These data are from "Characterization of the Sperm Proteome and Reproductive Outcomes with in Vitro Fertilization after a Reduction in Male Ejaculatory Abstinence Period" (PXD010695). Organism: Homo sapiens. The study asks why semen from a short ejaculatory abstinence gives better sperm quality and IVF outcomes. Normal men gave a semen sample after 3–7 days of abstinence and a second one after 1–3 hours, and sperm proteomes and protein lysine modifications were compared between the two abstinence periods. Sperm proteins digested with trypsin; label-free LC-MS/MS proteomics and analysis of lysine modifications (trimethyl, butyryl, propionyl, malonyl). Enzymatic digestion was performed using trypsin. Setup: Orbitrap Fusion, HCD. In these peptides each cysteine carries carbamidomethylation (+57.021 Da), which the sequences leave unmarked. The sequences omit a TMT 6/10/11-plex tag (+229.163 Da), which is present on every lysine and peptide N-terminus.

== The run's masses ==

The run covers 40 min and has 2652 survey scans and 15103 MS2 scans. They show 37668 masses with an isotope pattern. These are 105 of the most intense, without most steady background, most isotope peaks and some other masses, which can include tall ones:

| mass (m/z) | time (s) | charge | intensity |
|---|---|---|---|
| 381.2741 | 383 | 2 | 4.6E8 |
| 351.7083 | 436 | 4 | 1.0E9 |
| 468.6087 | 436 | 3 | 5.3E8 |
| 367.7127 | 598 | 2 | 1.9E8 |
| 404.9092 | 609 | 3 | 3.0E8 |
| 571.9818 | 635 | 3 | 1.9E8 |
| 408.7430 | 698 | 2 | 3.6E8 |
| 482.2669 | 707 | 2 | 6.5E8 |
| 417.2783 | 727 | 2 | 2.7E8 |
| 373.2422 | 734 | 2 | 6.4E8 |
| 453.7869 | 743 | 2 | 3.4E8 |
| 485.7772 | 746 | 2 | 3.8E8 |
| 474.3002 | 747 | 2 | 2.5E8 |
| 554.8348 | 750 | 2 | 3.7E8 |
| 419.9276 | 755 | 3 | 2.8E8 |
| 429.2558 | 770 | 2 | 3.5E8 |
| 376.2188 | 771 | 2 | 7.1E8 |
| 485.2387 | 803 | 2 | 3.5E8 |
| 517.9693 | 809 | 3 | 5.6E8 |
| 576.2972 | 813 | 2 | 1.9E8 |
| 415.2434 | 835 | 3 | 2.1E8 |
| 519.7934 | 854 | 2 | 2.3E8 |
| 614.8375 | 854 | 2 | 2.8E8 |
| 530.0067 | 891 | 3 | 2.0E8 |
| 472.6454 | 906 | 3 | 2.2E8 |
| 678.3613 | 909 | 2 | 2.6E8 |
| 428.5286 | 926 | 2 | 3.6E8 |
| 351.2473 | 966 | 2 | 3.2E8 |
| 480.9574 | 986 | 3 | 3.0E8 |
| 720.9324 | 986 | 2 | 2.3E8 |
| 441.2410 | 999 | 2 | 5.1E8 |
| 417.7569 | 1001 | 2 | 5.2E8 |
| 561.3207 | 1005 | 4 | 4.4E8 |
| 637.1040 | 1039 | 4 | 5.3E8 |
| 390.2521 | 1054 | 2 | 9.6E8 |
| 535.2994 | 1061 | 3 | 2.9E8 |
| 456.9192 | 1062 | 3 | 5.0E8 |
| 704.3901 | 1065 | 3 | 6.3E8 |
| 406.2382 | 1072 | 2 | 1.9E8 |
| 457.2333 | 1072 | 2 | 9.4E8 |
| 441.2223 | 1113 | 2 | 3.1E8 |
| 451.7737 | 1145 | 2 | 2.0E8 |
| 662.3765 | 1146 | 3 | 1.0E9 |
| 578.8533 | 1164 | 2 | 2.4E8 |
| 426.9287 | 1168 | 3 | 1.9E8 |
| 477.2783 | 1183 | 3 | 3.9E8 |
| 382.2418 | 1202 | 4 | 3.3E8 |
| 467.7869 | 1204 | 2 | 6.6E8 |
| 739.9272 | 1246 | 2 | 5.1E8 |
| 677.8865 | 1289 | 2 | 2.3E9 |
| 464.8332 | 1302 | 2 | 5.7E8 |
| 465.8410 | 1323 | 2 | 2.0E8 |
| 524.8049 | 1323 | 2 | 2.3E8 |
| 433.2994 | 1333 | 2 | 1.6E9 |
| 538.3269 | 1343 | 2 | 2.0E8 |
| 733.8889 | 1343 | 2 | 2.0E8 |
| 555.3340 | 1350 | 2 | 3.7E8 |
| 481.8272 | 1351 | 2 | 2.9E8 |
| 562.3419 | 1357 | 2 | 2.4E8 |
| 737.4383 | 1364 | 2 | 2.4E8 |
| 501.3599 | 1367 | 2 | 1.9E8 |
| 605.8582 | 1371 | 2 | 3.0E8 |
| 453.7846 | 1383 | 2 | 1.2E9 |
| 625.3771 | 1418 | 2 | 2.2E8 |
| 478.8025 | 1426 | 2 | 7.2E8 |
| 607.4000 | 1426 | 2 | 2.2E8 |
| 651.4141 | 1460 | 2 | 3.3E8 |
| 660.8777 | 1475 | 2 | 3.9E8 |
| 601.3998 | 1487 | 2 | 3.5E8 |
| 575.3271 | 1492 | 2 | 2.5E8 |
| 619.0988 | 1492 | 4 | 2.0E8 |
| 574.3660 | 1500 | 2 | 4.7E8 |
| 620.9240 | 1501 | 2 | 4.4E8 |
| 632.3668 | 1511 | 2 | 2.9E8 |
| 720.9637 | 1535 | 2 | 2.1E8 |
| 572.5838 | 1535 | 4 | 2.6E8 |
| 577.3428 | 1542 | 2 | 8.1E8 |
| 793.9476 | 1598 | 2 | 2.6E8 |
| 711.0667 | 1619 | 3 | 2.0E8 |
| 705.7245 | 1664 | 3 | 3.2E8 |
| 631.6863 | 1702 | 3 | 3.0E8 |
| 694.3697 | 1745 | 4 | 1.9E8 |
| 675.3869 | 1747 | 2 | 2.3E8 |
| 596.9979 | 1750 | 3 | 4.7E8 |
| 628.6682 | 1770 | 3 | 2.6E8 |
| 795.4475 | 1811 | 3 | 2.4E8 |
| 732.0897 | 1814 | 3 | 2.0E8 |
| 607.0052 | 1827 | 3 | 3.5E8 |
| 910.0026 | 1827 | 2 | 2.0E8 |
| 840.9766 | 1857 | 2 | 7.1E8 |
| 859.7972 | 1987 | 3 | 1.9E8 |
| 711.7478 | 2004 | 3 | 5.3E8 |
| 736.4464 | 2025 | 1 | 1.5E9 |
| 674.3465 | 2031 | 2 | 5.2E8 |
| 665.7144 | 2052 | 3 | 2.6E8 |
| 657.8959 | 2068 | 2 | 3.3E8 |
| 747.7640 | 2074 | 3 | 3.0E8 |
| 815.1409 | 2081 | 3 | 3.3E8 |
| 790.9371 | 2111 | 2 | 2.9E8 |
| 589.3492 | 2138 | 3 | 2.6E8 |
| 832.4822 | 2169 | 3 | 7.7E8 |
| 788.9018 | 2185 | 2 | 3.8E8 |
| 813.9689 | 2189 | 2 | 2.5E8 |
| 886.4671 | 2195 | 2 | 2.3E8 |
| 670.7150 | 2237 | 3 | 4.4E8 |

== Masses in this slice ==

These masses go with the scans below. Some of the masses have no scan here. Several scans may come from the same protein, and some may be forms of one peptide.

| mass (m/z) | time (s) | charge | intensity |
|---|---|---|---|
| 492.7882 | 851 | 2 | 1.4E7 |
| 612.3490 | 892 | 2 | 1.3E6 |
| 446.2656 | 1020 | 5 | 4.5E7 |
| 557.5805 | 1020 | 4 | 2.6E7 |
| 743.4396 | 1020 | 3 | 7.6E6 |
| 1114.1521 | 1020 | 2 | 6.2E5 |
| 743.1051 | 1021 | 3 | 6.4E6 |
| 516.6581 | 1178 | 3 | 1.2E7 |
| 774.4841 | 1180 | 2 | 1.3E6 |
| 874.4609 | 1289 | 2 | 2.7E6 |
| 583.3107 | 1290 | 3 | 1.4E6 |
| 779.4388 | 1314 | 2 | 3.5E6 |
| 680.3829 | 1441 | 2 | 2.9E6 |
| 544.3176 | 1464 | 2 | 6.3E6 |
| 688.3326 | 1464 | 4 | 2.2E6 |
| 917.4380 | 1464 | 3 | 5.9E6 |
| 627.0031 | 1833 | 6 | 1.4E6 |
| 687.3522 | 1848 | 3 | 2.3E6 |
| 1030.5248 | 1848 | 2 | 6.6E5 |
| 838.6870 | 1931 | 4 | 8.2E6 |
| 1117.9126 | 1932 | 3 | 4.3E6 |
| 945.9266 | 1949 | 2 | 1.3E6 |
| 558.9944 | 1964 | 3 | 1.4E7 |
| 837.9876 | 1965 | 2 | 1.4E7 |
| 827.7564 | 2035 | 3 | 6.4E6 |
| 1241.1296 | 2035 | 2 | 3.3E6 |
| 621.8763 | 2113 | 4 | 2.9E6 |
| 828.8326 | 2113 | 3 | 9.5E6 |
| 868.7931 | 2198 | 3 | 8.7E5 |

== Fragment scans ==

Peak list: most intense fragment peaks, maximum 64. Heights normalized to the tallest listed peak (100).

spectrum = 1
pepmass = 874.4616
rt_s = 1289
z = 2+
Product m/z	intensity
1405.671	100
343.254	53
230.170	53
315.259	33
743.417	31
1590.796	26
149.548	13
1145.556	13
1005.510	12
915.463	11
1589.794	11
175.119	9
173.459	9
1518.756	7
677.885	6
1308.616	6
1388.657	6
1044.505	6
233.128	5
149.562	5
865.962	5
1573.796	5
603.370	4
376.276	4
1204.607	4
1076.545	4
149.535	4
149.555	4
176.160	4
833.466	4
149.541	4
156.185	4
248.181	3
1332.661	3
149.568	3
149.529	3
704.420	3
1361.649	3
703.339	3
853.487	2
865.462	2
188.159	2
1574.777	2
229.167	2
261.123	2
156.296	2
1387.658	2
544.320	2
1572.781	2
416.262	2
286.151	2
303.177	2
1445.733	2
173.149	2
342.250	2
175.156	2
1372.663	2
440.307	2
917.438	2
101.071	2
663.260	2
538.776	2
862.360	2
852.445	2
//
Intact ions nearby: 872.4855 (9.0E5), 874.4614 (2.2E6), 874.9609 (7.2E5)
Sequence: LPYTEGDAQQLQR (prob. 99%)
What each peak is:
  175.12 y1 +R
  303.18 y2 +Q
  416.26 y3 +L
  544.32 y4 +Q
  743.42 y6 +AQ
  915.46 y8 +GD
  1044.51 y9 +E
  1145.56 y10 +T
  1308.62 y11 +Y
  1405.67 y12 +P
  703.34 y12 2+
  343.25 b1 +L
  440.31 b2 +P
  603.37 b3 +Y
  704.42 b4 +T
  833.47 b5 +E
  1005.51 b7 +GD
  1076.55 b8 +A
  1204.61 b9 +Q
  1332.66 b10 +Q
  1573.80 b12 +LQ
  286.15 y2-NH3
  1387.66 y12-H2O
  315.26 a1
  865.46 p-H2O 2+
  233.13 int PY-CO
  261.12 int PY
  663.26 int PYTEGD
  101.07 Imm-Q
  230.17 tag ion
  865.96 p-H2O 2+ isotope

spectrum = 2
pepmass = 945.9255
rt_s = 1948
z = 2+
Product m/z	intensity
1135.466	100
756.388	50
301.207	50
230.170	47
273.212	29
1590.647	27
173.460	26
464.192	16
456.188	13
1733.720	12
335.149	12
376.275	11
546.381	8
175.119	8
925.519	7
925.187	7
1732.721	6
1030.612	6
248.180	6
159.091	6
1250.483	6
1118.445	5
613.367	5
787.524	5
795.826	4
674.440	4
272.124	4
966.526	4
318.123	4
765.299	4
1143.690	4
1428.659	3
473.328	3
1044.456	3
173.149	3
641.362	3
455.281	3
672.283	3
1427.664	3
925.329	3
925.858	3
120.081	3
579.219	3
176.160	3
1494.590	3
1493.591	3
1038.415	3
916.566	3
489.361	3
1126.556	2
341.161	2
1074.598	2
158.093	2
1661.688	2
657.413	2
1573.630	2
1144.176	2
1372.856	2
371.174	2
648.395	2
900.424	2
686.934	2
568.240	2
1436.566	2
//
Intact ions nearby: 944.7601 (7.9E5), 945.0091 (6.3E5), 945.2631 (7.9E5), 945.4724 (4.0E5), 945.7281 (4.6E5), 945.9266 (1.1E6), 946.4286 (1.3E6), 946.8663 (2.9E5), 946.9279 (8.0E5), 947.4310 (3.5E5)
Sequence: APGWDPLCWDECR (prob. 99%)
What each peak is:
  175.12 y1 +R
  335.15 y2 +C
  464.19 y3 +E
  579.22 y4 +D
  765.30 y5 +W
  925.33 y6 +C
  1038.42 y7 +L
  1135.47 y8 +P
  568.24 y8 2+
  1250.48 y9 +D
  1436.57 y10 +W
  1493.59 y11 +G
  1590.65 y12 +P
  795.83 y12 2+
  301.21 b1 +A
  455.28 b3 +PG
  641.36 b4 +W
  756.39 b5 +D
  966.53 b7 +PL
  1126.56 b8 +C
  1427.66 b10 +WD
  158.09 y1-NH3
  318.12 y2-NH3
  1118.45 y8-NH3
  1573.63 y12-NH3
  273.21 a1
  613.37 a4
  341.16 int PGW
  371.17 int PLC
  456.19 int PGWD
  672.28 int PLCWD
  159.09 Imm-W
  230.17 tag ion
  1428.66 b10 isotope
  1494.59 y11 isotope

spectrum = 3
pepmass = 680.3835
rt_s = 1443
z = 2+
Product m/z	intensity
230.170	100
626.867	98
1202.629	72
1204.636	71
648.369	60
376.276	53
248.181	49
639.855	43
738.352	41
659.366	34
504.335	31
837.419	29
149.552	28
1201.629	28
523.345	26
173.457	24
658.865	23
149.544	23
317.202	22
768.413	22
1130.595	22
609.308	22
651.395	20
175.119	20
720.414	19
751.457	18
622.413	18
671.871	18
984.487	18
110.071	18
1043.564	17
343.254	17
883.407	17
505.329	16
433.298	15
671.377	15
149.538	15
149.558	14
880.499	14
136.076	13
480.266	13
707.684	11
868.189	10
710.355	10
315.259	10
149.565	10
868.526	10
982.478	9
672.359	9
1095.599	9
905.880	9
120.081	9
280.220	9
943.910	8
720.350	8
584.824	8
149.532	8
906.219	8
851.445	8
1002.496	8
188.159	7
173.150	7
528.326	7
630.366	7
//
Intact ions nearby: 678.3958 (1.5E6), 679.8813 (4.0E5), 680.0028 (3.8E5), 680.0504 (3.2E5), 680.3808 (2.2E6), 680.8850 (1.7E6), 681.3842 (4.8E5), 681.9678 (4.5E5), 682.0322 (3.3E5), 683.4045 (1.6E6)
Sequence: SYEEVFK (prob. 99%)
What each peak is:
  376.28 y1 +K
  523.35 y2 +F
  622.41 y3 +V
  751.46 y4 +E
  880.50 y5 +E
  1043.56 y6 +Y
  317.20 b1 +S
  480.27 b2 +Y
  609.31 b3 +E
  738.35 b4 +E
  837.42 b5 +V
  984.49 b6 +F
  710.36 a4
  671.38 p-H2O 2+
  671.87 p-NH3 2+
  120.08 Imm-F
  136.08 Imm-Y
  230.17 tag ion

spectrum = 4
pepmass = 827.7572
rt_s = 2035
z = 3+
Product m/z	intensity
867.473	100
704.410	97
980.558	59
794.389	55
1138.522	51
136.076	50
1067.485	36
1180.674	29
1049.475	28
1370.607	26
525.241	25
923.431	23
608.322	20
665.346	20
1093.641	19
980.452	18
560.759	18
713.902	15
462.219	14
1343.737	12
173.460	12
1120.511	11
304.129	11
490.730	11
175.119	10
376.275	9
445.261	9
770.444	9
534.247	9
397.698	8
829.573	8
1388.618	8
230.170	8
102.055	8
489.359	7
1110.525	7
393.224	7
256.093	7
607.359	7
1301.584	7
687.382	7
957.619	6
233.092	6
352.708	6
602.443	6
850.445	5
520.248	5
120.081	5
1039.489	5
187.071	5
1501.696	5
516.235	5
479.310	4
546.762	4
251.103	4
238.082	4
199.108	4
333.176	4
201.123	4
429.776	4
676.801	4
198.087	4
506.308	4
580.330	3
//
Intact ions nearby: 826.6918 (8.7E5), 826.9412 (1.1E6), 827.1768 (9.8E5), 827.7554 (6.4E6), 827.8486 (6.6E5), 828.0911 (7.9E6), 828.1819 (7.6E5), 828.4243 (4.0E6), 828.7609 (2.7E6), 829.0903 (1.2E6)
Sequence: TNYGEEGSAYSLLYPTIFAR (prob. 99%)
What each peak is:
  175.12 y1 +R
  393.22 y3 +FA
  506.31 y4 +I
  607.36 y5 +T
  704.41 y6 +P
  352.71 y6 2+
  867.47 y7 +Y
  980.56 y8 +L
  1093.64 y9 +L
  1180.67 y10 +S
  1343.74 y11 +Y
  445.26 b2 +TN
  608.32 b3 +Y
  665.35 b4 +G
  794.39 b5 +E
  923.43 b6 +E
  980.45 b7 +G
  1067.49 b8 +S
  1138.52 b9 +A
  1301.58 b10 +Y
  1388.62 b11 +S
  1501.70 b12 +L
  687.38 y6-NH3
  850.45 y7-NH3
  1049.48 b8-H2O
  1120.51 b9-H2O
  1370.61 b11-H2O
  580.33 a3
  1039.49 a8
  1110.53 a9
  187.07 int GE
  199.11 int PT
  201.12 int SL
  233.09 int YS-H2O
  251.10 int YS
  102.06 Imm-E
  120.08 Imm-F
  136.08 Imm-Y
  230.17 tag ion

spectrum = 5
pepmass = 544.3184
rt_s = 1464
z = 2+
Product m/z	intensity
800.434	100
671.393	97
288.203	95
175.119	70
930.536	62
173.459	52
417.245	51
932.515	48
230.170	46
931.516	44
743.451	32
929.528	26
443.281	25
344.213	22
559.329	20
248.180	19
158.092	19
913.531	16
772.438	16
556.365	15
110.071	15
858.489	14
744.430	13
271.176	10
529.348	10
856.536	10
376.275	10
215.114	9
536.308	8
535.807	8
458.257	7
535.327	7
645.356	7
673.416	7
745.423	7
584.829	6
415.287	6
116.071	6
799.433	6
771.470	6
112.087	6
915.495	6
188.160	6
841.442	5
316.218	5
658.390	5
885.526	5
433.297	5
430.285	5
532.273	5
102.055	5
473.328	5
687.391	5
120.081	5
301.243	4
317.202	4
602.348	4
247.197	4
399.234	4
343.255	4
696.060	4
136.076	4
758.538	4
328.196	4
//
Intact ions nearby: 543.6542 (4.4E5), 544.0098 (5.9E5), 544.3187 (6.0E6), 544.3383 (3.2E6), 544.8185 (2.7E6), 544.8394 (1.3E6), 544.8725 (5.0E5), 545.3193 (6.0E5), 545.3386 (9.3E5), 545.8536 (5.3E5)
Sequence: NVLDELR (prob. 99%)
What each peak is:
  175.12 y1 +R
  288.20 y2 +L
  417.25 y3 +E
  532.27 y4 +D
  645.36 y5 +L
  744.43 y6 +V
  344.21 b1 +N
  443.28 b2 +V
  556.37 b3 +L
  671.39 b4 +D
  800.43 b5 +E
  158.09 y1-NH3
  271.18 y2-NH3
  399.23 y3-H2O
  316.22 a1
  415.29 a2
  772.44 a5
  535.81 p-NH3 2+
  102.06 Imm-E
  112.09 Imm-R-NH3
  230.17 tag ion
  536.31 p-NH3 2+ isotope

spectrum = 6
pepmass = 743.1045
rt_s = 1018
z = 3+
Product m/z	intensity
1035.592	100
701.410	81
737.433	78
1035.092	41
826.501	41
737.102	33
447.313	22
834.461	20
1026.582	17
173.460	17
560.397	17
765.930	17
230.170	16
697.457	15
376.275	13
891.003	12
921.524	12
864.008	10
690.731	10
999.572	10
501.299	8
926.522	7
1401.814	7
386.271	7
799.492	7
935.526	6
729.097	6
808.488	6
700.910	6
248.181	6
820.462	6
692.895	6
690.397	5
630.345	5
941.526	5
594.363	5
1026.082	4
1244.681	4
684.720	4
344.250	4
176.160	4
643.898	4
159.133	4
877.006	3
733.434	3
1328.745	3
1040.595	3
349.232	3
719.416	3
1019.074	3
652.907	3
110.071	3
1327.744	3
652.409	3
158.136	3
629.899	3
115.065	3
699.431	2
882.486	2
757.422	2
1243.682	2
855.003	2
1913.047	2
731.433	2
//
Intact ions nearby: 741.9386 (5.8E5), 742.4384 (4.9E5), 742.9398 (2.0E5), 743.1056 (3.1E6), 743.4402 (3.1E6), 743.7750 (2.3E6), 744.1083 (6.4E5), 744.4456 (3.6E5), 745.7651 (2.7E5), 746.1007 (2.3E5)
Sequence: RDESLKVDEHLAK (prob. 99%)
What each peak is:
  376.28 y1 +K
  447.31 y2 +A
  560.40 y3 +L
  697.46 y4 +H
  349.23 y4 2+
  826.50 y5 +E
  941.53 y6 +D
  1040.60 y7 +V
  699.43 y8 2+ +K
  799.49 y10 2+ +SL
  864.01 y11 2+ +E
  921.52 y12 2+ +D
  386.27 b1 +R
  501.30 b2 +D
  630.35 b3 +E
  594.36 b6 2+ +SLK
  643.90 b7 2+ +V
  1401.81 b8 +D
  701.41 b8 2+
  765.93 b9 2+ +E
  834.46 b10 2+ +H
  891.00 b11 2+ +L
  926.52 b12 2+ +A
  808.49 y5-H2O
  855.00 y11-H2O 2+
  692.90 b8-NH3 2+
  757.42 b9-NH3 2+
  882.49 b11-NH3 2+
  737.10 p-H2O 3+
  737.43 p-NH3 3+
  110.07 Imm-H
  230.17 tag ion

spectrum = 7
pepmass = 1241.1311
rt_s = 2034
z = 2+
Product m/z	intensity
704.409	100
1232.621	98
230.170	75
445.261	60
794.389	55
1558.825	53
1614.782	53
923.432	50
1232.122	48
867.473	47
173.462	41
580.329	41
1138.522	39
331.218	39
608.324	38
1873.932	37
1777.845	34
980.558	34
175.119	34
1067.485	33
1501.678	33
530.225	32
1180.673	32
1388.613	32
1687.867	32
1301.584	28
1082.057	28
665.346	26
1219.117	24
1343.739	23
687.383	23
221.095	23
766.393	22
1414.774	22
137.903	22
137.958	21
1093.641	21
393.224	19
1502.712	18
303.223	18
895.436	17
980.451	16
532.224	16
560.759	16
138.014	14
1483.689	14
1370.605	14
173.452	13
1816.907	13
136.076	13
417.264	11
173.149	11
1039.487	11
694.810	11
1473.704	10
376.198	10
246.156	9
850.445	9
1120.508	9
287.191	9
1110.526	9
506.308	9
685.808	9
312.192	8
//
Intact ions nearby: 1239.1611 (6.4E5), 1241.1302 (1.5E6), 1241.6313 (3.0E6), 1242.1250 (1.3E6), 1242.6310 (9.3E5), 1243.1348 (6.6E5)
The same neutral mass as scan 4, in a different charge state and at about the same time. The peaks in common include scan 4's y3, y4, y6, y7, y8, y9, y10 and y11.
Sequence: TNYGEEGSAYSLLYPTIFAR (prob. 99%)
What each peak is:
  175.12 y1 +R
  246.16 y2 +A
  393.22 y3 +F
  506.31 y4 +I
  704.41 y6 +PT
  867.47 y7 +Y
  980.56 y8 +L
  1093.64 y9 +L
  1180.67 y10 +S
  1343.74 y11 +Y
  1414.77 y12 +A
  1558.83 y14 +GS
  1687.87 y15 +E
  1816.91 y16 +E
  1873.93 y17 +G
  331.22 b1 +T
  445.26 b2 +N
  608.32 b3 +Y
  665.35 b4 +G
  794.39 b5 +E
  923.43 b6 +E
  980.45 b7 +G
  1067.49 b8 +S
  1138.52 b9 +A
  1301.58 b10 +Y
  1388.61 b11 +S
  1614.78 b13 +LL
  1777.85 b14 +Y
  376.20 y3-NH3
  687.38 y6-NH3
  850.45 y7-NH3
  1120.51 b9-H2O
  1370.61 b11-H2O
  1483.69 b12-H2O
  303.22 a1
  417.26 a2
  580.33 a3
  766.39 a5
  895.44 a6
  1039.49 a8
  1110.53 a9
  1232.12 p-H2O 2+
  1232.62 p-NH3 2+
  312.19 int PTI
  136.08 Imm-Y
  230.17 tag ion

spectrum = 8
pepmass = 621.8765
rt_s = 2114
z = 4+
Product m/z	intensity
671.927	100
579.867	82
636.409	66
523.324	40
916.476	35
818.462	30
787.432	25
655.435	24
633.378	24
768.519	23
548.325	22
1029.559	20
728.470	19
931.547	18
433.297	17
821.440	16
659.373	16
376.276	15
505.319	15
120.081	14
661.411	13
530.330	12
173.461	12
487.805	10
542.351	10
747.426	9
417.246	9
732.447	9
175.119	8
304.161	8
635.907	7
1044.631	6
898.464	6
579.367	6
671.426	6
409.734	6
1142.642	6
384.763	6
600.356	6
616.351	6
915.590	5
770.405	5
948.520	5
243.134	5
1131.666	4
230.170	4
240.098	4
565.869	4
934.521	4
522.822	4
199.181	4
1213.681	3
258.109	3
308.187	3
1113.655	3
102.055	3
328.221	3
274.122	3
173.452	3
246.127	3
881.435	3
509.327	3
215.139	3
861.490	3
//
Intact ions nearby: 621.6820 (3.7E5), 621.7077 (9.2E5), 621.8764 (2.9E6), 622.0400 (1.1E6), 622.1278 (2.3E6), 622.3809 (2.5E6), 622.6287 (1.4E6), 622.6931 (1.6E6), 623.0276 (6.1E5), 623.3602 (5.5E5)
Sequence: KTSQAALLALLEQELIER (prob. 99%)
What each peak is:
  175.12 y1 +R
  304.16 y2 +E
  417.25 y3 +I
  530.33 y4 +L
  659.37 y5 +E
  787.43 y6 +Q
  916.48 y7 +E
  1029.56 y8 +L
  1142.64 y9 +L
  1213.68 y10 +A
  487.81 b5 2+
  523.32 b6 2+ +A
  579.87 b7 2+ +L
  636.41 b8 2+ +L
  671.93 b9 2+ +A
  728.47 b10 2+ +L
  770.41 y6-NH3
  898.46 y7-H2O
  215.14 int LE-CO
  240.10 int EQ-H2O
  243.13 int LE
  258.11 int EQ
  102.06 Imm-E
  230.17 tag ion
Likely co-fragmented peptide: ALQLLFSEVQEK, 3+, precursor 621.71. Ions: y1 376.28, y2 505.32, b3 542.35, y3 633.38, b4 655.44, y4 732.45, b5 768.52, y5 861.49, b6 915.59, y6 948.52, b8 1131.67

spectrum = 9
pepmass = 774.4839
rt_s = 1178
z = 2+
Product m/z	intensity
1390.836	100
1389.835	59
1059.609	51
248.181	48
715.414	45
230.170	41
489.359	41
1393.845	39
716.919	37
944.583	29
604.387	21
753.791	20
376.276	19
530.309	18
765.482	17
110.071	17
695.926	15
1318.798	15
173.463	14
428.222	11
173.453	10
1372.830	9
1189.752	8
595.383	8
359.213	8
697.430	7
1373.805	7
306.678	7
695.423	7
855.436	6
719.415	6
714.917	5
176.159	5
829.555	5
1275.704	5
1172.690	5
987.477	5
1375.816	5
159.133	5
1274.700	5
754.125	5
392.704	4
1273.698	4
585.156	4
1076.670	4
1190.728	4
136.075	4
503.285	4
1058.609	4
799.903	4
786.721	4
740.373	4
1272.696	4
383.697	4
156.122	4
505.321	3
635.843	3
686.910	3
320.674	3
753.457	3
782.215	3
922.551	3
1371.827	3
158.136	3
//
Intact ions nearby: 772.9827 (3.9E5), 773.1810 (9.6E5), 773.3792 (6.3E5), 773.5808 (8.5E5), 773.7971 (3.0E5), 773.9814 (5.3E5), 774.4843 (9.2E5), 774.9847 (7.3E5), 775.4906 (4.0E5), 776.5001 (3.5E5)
Sequence: ELKDDLK (prob. 99%)
What each peak is:
  376.28 y1 +K
  489.36 y2 +L
  604.39 y3 +D
  719.42 y4 +D
  1076.67 y5 +K
  1189.75 y6 +L
  595.38 y6 2+
  359.21 b1 +E
  829.56 b3 +LK
  944.58 b4 +D
  1059.61 b5 +D
  530.31 b5 2+
  1172.69 b6 +L
  765.48 p-H2O 2+
  230.17 tag ion

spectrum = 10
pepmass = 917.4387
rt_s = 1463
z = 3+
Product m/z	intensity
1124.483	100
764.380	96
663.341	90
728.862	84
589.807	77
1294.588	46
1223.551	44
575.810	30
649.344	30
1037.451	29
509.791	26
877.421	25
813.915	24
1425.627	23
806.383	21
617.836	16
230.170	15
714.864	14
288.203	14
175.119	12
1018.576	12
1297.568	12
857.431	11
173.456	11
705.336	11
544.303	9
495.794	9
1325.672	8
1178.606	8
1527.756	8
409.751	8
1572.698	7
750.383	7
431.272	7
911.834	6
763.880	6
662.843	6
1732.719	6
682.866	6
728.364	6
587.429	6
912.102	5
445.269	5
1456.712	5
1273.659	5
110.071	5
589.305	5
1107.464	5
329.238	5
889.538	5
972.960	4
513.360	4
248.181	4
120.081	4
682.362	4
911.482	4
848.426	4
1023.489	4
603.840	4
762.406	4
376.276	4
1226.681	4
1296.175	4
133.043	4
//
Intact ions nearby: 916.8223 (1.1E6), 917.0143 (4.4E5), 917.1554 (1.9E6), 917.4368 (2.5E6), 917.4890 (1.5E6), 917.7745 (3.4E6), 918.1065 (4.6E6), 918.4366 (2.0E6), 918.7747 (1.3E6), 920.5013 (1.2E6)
Sequence: KACAECFMAVSCATCQEIR (prob. 99%)
What each peak is:
  175.12 y1 +R
  288.20 y2 +I
  705.34 y5 +CQE
  806.38 y6 +T
  877.42 y7 +A
  1037.45 y8 +C
  1124.48 y9 +S
  1223.55 y10 +V
  1294.59 y11 +A
  1425.63 y12 +M
  1572.70 y13 +F
  1732.72 y14 +C
  587.43 b1 +K
  409.75 b3 2+ +AC
  889.54 b4 +A
  445.27 b4 2+
  1018.58 b5 +E
  509.79 b5 2+
  1178.61 b6 +C
  589.81 b6 2+
  1325.67 b7 +F
  663.34 b7 2+
  1456.71 b8 +M
  728.86 b8 2+
  1527.76 b9 +A
  764.38 b9 2+
  813.92 b10 2+ +V
  857.43 b11 2+ +S
  972.96 b13 2+ +CA
  1023.49 b14 2+ +T
  1107.46 y9-NH3
  848.43 b11-H2O 2+
  120.08 Imm-F
  133.04 Imm-C(cam)
  230.17 tag ion

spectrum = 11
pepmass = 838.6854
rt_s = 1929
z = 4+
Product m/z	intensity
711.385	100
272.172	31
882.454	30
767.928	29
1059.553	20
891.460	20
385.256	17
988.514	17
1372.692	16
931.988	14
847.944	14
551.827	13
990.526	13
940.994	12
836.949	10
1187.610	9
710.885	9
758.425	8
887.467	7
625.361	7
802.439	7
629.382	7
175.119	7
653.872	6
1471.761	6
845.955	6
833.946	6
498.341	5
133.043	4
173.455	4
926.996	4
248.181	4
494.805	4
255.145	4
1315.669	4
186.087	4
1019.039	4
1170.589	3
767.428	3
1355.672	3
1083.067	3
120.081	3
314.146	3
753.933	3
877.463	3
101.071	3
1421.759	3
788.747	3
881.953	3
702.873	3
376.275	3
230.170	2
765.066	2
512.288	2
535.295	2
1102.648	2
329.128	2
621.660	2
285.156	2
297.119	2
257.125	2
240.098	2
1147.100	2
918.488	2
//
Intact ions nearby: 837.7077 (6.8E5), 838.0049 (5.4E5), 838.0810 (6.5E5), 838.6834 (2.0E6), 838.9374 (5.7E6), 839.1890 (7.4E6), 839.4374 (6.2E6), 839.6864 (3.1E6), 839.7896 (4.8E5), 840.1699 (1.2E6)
Sequence: KVCAANFGDICSVVGQQATEEMLLPR (prob. 99%)
What each peak is:
  175.12 y1 +R
  272.17 y2 +P
  385.26 y3 +L
  498.34 y4 +L
  629.38 y5 +M
  758.43 y6 +E
  887.47 y7 +E
  988.51 y8 +T
  1059.55 y9 +A
  1187.61 y10 +Q
  1315.67 y11 +Q
  1372.69 y12 +G
  1471.76 y13 +V
  494.81 b5 2+
  1102.65 b6 +N
  551.83 b6 2+
  625.36 b7 2+ +F
  653.87 b8 2+ +G
  1421.76 b9 +D
  711.39 b9 2+
  767.93 b10 2+ +I
  847.94 b11 2+ +C
  891.46 b12 2+ +S
  940.99 b13 2+ +V
  990.53 b14 2+ +V
  1019.04 b15 2+ +G
  1083.07 b16 2+ +Q
  1147.10 b17 2+ +Q
  255.15 y2-NH3
  1170.59 y10-NH3
  1355.67 y12-NH3
  702.87 b9-NH3 2+
  882.45 b12-H2O 2+
  931.99 b13-H2O 2+
  186.09 int AN
  257.13 int QQ
  285.16 int VGQ
  314.15 int GQQ
  101.07 Imm-Q
  120.08 Imm-F
  133.04 Imm-C(cam)
  230.17 tag ion

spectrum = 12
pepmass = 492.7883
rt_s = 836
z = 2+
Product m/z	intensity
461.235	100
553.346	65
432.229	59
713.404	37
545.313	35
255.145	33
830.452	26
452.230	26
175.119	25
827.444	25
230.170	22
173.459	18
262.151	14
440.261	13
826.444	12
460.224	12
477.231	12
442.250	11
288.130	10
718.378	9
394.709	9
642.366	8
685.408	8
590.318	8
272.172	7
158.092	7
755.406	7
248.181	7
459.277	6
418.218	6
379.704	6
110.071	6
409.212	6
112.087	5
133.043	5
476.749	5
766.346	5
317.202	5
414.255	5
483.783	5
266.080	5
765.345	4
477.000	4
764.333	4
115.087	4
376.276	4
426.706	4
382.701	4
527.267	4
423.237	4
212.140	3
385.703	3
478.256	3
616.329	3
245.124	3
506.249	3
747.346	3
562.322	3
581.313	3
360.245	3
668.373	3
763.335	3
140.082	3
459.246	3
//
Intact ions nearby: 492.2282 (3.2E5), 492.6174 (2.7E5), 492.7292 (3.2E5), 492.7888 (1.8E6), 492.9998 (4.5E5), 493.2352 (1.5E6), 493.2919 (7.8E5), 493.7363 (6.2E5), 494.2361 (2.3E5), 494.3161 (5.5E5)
Sequence: SDIPAPR (prob. 99%)
What each peak is:
  175.12 y1 +R
  272.17 y2 +P
  440.26 y4 +PA
  553.35 y5 +I
  668.37 y6 +D
  317.20 b1 +S
  432.23 b2 +D
  545.31 b3 +I
  642.37 b4 +P
  713.40 b5 +A
  158.09 y1-NH3
  255.15 y2-NH3
  423.24 y4-NH3
  685.41 a5
  483.78 p-H2O 2+
  112.09 Imm-R-NH3
  230.17 tag ion

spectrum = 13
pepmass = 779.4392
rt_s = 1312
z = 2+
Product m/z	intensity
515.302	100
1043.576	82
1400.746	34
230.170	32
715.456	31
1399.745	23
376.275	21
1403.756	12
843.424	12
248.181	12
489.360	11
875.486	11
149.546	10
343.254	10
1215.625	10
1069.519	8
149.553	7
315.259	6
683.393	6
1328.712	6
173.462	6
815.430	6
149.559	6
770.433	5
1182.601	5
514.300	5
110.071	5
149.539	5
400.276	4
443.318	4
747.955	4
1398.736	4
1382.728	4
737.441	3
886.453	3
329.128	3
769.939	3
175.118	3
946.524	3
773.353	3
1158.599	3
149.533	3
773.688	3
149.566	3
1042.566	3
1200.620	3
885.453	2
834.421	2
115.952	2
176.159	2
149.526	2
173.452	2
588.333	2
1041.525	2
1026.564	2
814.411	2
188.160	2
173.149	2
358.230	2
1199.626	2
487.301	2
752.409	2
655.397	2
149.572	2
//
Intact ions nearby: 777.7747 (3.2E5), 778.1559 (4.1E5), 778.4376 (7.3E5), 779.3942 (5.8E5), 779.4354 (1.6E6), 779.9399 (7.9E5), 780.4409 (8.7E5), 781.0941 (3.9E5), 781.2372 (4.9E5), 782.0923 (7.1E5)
Sequence: LGDPACPEIK (prob. 99%)
What each peak is:
  376.28 y1 +K
  489.36 y2 +I
  715.46 y4 +PE
  875.49 y5 +C
  946.52 y6 +A
  1043.58 y7 +P
  1158.60 y8 +D
  1215.63 y9 +G
  343.25 b1 +L
  400.28 b2 +G
  515.30 b3 +D
  683.39 b5 +PA
  843.42 b6 +C
  1069.52 b8 +PE
  1182.60 b9 +I
  315.26 a1
  655.40 a5
  815.43 a6
  1041.53 a8
  770.43 p-H2O 2+
  329.13 int PAC
  230.17 tag ion

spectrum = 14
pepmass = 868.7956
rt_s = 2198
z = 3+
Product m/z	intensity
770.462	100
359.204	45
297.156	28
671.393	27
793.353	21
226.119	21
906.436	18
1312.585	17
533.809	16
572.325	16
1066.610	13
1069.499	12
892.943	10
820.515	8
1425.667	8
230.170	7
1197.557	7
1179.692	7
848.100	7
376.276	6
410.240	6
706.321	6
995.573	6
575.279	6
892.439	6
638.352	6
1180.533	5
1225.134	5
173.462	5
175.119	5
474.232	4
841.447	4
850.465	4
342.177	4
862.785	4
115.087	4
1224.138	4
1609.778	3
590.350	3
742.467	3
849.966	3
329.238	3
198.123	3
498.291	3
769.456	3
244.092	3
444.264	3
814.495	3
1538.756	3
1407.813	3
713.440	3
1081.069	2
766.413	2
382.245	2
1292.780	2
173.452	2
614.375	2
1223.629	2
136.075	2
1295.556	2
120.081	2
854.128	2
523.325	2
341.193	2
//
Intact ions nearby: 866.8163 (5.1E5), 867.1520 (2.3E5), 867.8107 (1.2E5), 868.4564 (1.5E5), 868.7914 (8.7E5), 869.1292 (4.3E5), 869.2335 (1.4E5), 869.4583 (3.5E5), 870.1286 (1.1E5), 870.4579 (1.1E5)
Sequence: VQDVVPQALLDQYLSMTDPSR (prob. 90%)
What each peak is:
  175.12 y1 +R
  359.20 y3 +PS
  474.23 y4 +D
  575.28 y5 +T
  706.32 y6 +M
  793.35 y7 +S
  906.44 y8 +L
  1069.50 y9 +Y
  1197.56 y10 +Q
  1312.59 y11 +D
  1425.67 y12 +L
  1538.76 y13 +L
  1609.78 y14 +A
  329.24 b1 +V
  572.33 b3 +QD
  671.39 b4 +V
  770.46 b5 +V
  995.57 b7 +PQ
  1066.61 b8 +A
  1179.69 b9 +L
  1292.78 b10 +L
  1407.81 b11 +D
  341.19 y3-H2O
  342.18 y3-NH3
  1180.53 y10-NH3
  1295.56 y11-NH3
  742.47 a5
  862.79 p-H2O 3+
  198.12 int PQ-CO
  226.12 int PQ
  244.09 int QD
  297.16 int PQA
  410.24 int PQAL
  523.33 int PQALL
  638.35 int PQALLD
  136.08 Imm-Y
  230.17 tag ion

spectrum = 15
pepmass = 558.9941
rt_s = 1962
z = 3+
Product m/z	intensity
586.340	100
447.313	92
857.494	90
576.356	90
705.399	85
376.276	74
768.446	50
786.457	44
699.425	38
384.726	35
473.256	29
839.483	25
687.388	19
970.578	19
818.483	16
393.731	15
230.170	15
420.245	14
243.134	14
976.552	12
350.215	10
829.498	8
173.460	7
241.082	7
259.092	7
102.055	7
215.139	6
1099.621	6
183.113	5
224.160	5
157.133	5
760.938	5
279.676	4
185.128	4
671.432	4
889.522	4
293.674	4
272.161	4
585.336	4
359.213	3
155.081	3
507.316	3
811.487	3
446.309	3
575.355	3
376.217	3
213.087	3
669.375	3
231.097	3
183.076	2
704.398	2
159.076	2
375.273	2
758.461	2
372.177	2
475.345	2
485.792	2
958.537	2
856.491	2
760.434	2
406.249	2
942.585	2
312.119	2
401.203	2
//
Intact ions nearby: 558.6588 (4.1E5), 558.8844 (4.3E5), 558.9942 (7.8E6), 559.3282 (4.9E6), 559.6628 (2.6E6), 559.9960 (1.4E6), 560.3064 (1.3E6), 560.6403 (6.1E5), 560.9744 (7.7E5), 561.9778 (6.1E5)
Sequence: ENLISALEEAK (prob. 99%)
What each peak is:
  376.28 y1 +K
  447.31 y2 +A
  224.16 y2 2+
  576.36 y3 +E
  705.40 y4 +E
  818.48 y5 +L
  889.52 y6 +A
  976.55 y7 +S
  359.21 b1 +E
  473.26 b2 +N
  586.34 b3 +L
  699.43 b4 +I
  786.46 b5 +S
  857.49 b6 +A
  970.58 b7 +L
  1099.62 b8 +E
  279.68 y3-H2O 2+
  687.39 y4-H2O
  958.54 y7-H2O
  768.45 b5-H2O
  839.48 b6-H2O
  671.43 a4
  758.46 a5
  829.50 a6
  942.59 a7
  157.13 int AL-CO
  159.08 int SA
  185.13 int AL
  215.14 int LE-CO
  231.10 int EE-CO
  241.08 int EE-H2O
  243.13 int LE
  259.09 int EE
  272.16 int ISA
  372.18 int LEE
  401.20 int SALE
  102.06 Imm-E
  230.17 tag ion

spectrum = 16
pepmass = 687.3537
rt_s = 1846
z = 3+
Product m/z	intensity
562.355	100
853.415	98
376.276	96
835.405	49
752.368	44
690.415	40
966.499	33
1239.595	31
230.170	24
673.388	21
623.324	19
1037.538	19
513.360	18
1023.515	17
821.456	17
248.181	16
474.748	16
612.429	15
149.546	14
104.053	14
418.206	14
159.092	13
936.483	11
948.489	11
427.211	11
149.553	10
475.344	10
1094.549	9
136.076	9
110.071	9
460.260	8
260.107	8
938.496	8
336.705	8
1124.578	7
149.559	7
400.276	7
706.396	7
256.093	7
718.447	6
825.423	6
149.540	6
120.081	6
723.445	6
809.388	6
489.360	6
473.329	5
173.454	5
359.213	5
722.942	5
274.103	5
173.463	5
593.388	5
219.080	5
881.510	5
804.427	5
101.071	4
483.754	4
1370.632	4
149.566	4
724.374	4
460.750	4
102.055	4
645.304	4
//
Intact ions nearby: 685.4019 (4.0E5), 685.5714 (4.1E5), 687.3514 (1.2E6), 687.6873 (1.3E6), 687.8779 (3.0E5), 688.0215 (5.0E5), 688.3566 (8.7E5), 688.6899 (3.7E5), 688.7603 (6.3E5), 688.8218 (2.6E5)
Sequence: ETYETLASDMQWK (prob. 99%)
What each peak is:
  376.28 y1 +K
  562.36 y2 +W
  690.42 y3 +Q
  821.46 y4 +M
  936.48 y5 +D
  1023.52 y6 +S
  1094.55 y7 +A
  359.21 b1 +E
  460.26 b2 +T
  623.32 b3 +Y
  752.37 b4 +E
  853.42 b5 +T
  966.50 b6 +L
  1037.54 b7 +A
  1124.58 b8 +S
  1239.60 b9 +D
  1370.63 b10 +M
  673.39 y3-NH3
  804.43 y4-NH3
  835.41 b5-H2O
  948.49 b6-H2O
  724.37 a4
  825.42 a5
  256.09 int ASD-H2O
  260.11 int MQ
  274.10 int ASD
  101.07 Imm-Q
  102.06 Imm-E
  104.05 Imm-M
  136.08 Imm-Y
  159.09 Imm-W
  230.17 tag ion

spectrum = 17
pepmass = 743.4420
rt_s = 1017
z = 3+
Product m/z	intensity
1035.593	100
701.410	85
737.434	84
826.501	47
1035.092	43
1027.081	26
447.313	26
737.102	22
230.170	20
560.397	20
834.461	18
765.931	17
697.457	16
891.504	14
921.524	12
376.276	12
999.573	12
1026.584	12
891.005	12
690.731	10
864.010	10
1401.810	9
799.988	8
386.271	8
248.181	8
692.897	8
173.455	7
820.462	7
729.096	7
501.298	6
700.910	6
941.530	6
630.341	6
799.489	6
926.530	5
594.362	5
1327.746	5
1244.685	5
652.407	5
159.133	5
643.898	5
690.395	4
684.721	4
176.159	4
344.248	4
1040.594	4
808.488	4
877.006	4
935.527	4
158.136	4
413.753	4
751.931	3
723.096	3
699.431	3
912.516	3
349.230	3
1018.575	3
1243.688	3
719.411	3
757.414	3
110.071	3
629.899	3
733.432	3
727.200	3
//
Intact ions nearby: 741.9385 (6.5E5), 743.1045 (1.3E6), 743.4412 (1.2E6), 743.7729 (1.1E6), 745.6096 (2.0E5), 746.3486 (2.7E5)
Sequence: RDESLKVDEHLAK isolated at M+1 (prob. 99%)
What each peak is:
  376.28 y1 +K
  447.31 y2 +A
  560.40 y3 +L
  697.46 y4 +H
  349.23 y4 2+
  826.50 y5 +E
  413.75 y5 2+
  941.53 y6 +D
  1040.59 y7 +V
  699.43 y8 2+ +K
  799.49 y10 2+ +SL
  864.01 y11 2+ +E
  921.52 y12 2+ +D
  386.27 b1 +R
  501.30 b2 +D
  630.34 b3 +E
  594.36 b6 2+ +SLK
  643.90 b7 2+ +V
  1401.81 b8 +D
  701.41 b8 2+
  765.93 b9 2+ +E
  834.46 b10 2+ +H
  891.01 b11 2+ +L
  926.53 b12 2+ +A
  808.49 y5-H2O
  912.52 y12-H2O 2+
  692.90 b8-NH3 2+
  757.41 b9-NH3 2+
  737.10 p-H2O 3+
  737.43 p-NH3 3+
  110.07 Imm-H
  230.17 tag ion
  799.99 y10 2+ isotope
  891.50 b11 2+ isotope

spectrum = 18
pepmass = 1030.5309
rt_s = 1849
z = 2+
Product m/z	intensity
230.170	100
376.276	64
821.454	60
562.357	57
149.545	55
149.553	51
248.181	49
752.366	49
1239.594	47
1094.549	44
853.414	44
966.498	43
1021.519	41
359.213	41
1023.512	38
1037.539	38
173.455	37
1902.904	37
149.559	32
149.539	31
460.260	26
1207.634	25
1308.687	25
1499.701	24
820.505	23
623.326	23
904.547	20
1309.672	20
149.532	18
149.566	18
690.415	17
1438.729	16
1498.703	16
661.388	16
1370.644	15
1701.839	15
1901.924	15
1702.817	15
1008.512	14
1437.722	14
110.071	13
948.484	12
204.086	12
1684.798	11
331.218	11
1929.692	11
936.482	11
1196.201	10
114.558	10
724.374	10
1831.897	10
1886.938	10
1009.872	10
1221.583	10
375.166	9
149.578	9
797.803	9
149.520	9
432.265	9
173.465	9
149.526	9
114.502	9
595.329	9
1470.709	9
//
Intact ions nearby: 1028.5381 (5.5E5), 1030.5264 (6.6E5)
The same neutral mass as scan 16, at another charge and at about the same time. Shared peaks include that scan's b10, y1, y2, y3, y4, y5, y6 and y7.
Sequence: ETYETLASDMQWK (prob. 90%)
What each peak is:
  376.28 y1 +K
  562.36 y2 +W
  690.42 y3 +Q
  821.45 y4 +M
  936.48 y5 +D
  1023.51 y6 +S
  1094.55 y7 +A
  1207.63 y8 +L
  1308.69 y9 +T
  1437.72 y10 +E
  1701.84 y12 +TY
  359.21 b1 +E
  460.26 b2 +T
  623.33 b3 +Y
  752.37 b4 +E
  853.41 b5 +T
  966.50 b6 +L
  1037.54 b7 +A
  1239.59 b9 +SD
  1370.64 b10 +M
  1498.70 b11 +Q
  948.48 b6-H2O
  1221.58 b9-H2O
  331.22 a1
  432.27 a2
  595.33 a3
  724.37 a4
  1021.52 p-H2O 2+
  230.17 tag ion
  1438.73 y10 isotope
  1499.70 b11 isotope

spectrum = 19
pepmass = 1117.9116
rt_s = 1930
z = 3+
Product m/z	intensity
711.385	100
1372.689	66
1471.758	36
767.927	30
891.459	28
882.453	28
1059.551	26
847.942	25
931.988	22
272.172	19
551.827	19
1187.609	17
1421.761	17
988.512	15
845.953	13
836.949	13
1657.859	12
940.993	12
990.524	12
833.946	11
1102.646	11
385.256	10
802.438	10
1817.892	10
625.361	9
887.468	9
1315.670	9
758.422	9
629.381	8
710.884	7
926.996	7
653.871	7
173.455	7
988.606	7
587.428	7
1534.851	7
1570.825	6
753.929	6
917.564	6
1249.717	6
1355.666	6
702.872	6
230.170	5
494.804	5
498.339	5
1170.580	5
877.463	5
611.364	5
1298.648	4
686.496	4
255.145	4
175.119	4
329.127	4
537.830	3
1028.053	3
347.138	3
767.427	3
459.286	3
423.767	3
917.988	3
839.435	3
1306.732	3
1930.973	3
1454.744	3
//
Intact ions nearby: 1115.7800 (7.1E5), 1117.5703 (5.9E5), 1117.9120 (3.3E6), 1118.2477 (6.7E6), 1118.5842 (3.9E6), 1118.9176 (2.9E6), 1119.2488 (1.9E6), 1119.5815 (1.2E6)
The same neutral mass as scan 11, at another charge and at about the same time. Recurring here: that scan's y6, y7, y8, y9, y10, y11, y12 and y13.
Sequence: KVCAANFGDICSVVGQQATEEMLLPR (prob. 99%)
What each peak is:
  175.12 y1 +R
  272.17 y2 +P
  385.26 y3 +L
  498.34 y4 +L
  629.38 y5 +M
  758.42 y6 +E
  887.47 y7 +E
  988.51 y8 +T
  1059.55 y9 +A
  1187.61 y10 +Q
  1315.67 y11 +Q
  1372.69 y12 +G
  1471.76 y13 +V
  1570.83 y14 +V
  1657.86 y15 +S
  1817.89 y16 +C
  1930.97 y17 +I
  587.43 b1 +K
  686.50 b2 +V
  423.77 b3 2+ +C
  917.56 b4 +A
  459.29 b4 2+
  988.61 b5 +A
  494.80 b5 2+
  1102.65 b6 +N
  551.83 b6 2+
  1249.72 b7 +F
  625.36 b7 2+
  1306.73 b8 +G
  653.87 b8 2+
  1421.76 b9 +D
  711.39 b9 2+
  1534.85 b10 +I
  767.93 b10 2+
  847.94 b11 2+ +C
  891.46 b12 2+ +S
  940.99 b13 2+ +V
  990.52 b14 2+ +V
  255.15 y2-NH3
  1170.58 y10-NH3
  1298.65 y11-NH3
  1355.67 y12-NH3
  1454.74 y13-NH3
  702.87 b9-NH3 2+
  839.44 b11-NH3 2+
  882.45 b12-H2O 2+
  931.99 b13-H2O 2+
  329.13 int CSV-H2O
  347.14 int CSV
  230.17 tag ion

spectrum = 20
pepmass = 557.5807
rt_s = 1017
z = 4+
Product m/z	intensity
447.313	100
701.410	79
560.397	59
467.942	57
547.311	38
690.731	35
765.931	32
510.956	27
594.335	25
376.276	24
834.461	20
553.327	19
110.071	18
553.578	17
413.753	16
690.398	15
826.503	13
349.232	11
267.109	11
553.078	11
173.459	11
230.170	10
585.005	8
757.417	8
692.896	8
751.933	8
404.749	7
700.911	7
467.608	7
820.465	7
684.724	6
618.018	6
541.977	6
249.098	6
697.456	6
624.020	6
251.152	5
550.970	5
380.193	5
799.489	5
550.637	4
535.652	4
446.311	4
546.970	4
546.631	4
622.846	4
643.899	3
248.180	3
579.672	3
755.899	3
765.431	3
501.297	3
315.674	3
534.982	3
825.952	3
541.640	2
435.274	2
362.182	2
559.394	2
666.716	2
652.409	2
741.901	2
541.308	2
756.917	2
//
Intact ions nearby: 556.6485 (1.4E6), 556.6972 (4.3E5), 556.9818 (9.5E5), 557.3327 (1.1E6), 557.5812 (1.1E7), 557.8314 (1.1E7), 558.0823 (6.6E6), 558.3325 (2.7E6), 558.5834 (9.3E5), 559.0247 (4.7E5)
Same neutral mass as scan 6, in a different charge state and at about the same time. Shared peaks include scan 6's b10 2+, y1, y2, y3, y4, y4 2+, y5 and y10 2+.
Sequence: RDESLKVDEHLAK (prob. 99%)
What each peak is:
  376.28 y1 +K
  447.31 y2 +A
  560.40 y3 +L
  697.46 y4 +H
  349.23 y4 2+
  826.50 y5 +E
  413.75 y5 2+
  799.49 y10 2+
  501.30 b2 +RD
  251.15 b2 2+
  315.67 b3 2+ +E
  643.90 b7 2+
  701.41 b8 2+ +D
  467.94 b8 3+
  765.93 b9 2+ +E
  510.96 b9 3+
  834.46 b10 2+ +H
  594.34 b11 3+ +L
  618.02 b12 3+ +A
  404.75 y5-H2O 2+
  692.90 b8-NH3 2+
  757.42 b9-NH3 2+
  825.95 b10-NH3 2+
  553.08 p-H2O 4+
  553.33 p-NH3 4+
  249.10 int EH-H2O
  267.11 int EH
  362.18 int EHL-H2O
  380.19 int EHL
  110.07 Imm-H
  230.17 tag ion
  553.58 p-NH3 4+ isotope

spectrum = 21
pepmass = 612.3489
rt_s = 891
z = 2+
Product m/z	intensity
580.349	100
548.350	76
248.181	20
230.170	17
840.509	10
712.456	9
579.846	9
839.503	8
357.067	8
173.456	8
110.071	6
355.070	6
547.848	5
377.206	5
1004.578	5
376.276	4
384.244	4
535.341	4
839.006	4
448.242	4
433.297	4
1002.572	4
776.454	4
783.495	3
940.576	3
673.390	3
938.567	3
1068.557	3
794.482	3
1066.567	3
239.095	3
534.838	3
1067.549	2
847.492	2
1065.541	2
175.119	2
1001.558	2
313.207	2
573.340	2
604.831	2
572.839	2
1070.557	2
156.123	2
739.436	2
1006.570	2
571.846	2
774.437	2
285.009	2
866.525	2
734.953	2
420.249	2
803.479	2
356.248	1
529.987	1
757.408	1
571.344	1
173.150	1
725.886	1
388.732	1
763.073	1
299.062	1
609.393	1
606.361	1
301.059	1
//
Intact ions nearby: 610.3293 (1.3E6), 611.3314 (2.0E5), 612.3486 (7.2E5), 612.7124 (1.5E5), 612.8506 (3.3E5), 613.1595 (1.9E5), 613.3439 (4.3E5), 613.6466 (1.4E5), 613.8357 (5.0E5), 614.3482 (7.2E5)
Sequence: M[Oxidation]APM[Oxidation]VGK (prob. 90%)
What each peak is:
  376.28 y1 +K
  433.30 y2 +G
  776.45 y5 +PM[Oxidation]V
  388.73 y5 2+
  847.49 y6 +A
  377.21 b1 +M[Oxidation]
  448.24 b2 +A
  712.46 y5-CH4SO
  783.50 y6-CH4SO
  384.24 b2-CH4SO
  420.25 a2
  580.35 p-CH4SO 2+
  230.17 tag ion

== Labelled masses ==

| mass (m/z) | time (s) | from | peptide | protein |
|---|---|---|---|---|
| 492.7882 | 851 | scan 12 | SDIPAPR | EFHB |
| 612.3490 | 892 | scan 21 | M[Oxidation]APM[Oxidation]VGK | PPP4R1 |
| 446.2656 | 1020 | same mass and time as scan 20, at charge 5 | RDESLKVDEHLAK | ANXA3 |
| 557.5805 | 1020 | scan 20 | RDESLKVDEHLAK | ANXA3 |
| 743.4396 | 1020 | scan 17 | RDESLKVDEHLAK isolated at M+1 | ANXA3 |
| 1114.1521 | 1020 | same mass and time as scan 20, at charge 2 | RDESLKVDEHLAK | ANXA3 |
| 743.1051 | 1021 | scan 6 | RDESLKVDEHLAK | ANXA3 |
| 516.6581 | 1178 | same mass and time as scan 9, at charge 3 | ELKDDLK | ANXA3 |
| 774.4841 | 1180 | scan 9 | ELKDDLK | ANXA3 |
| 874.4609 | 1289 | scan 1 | LPYTEGDAQQLQR | RAP1GAP |
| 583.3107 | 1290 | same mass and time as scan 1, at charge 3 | LPYTEGDAQQLQR | RAP1GAP |
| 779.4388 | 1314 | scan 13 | LGDPACPEIK | RAP1GAP |
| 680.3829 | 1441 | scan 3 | SYEEVFK | EFHB |
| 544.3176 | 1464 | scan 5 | NVLDELR | EFHB |
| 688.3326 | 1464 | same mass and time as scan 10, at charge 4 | KACAECFMAVSCATCQEIR | PPP4R1 |
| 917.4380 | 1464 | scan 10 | KACAECFMAVSCATCQEIR | PPP4R1 |
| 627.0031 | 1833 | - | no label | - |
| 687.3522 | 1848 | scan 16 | ETYETLASDMQWK | PPP4R1 |
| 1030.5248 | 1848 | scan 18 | ETYETLASDMQWK | PPP4R1 |
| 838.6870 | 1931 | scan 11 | KVCAANFGDICSVVGQQATEEMLLPR | PPP4R1 |
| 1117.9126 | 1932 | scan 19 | KVCAANFGDICSVVGQQATEEMLLPR | PPP4R1 |
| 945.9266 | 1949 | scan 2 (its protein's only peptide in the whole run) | APGWDPLCWDECR | FCGBP (rests on one peptide) |
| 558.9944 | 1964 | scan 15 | ENLISALEEAK | GART |
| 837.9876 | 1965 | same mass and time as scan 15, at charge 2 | ENLISALEEAK | GART |
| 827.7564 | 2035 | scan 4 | TNYGEEGSAYSLLYPTIFAR | EFHB |
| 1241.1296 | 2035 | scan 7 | TNYGEEGSAYSLLYPTIFAR | EFHB |
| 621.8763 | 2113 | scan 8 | KTSQAALLALLEQELIER | PPP4R1 |
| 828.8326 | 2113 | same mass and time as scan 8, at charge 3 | KTSQAALLALLEQELIER | PPP4R1 |
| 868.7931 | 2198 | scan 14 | VQDVVPQALLDQYLSMTDPSR | PPP4R1 |

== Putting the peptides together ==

- Scans 1 and 13: 2 peptides of Rap1 GTPase-activating protein 1 (RAP1GAP, P47736). These scans cover residues 272-284 and 639-648 of its 663 residues.
- Scans 3, 4, 5, 7 and 12: 4 peptides of EF-hand domain-containing family member B (EFHB, Q8N7U6). These scans cover residues 405-411, 727-733, 741-760 and 816-822 of its 833 residues.
- Scans 6, 9, 17 and 20: 2 peptides of Annexin A3 (ANXA3, P12429). These scans cover residues 67-73 and 164-176 of its 323 residues.
- Scans 8, 10, 11, 14, 16, 18, 19 and 21: 6 peptides of Serine/threonine-protein phosphatase 4 regulatory subunit 1 (PPP4R1, Q8TF05). These scans cover residues 149-166, 200-206, 231-256, 270-288, 613-633 and 666-678 of its 950 residues.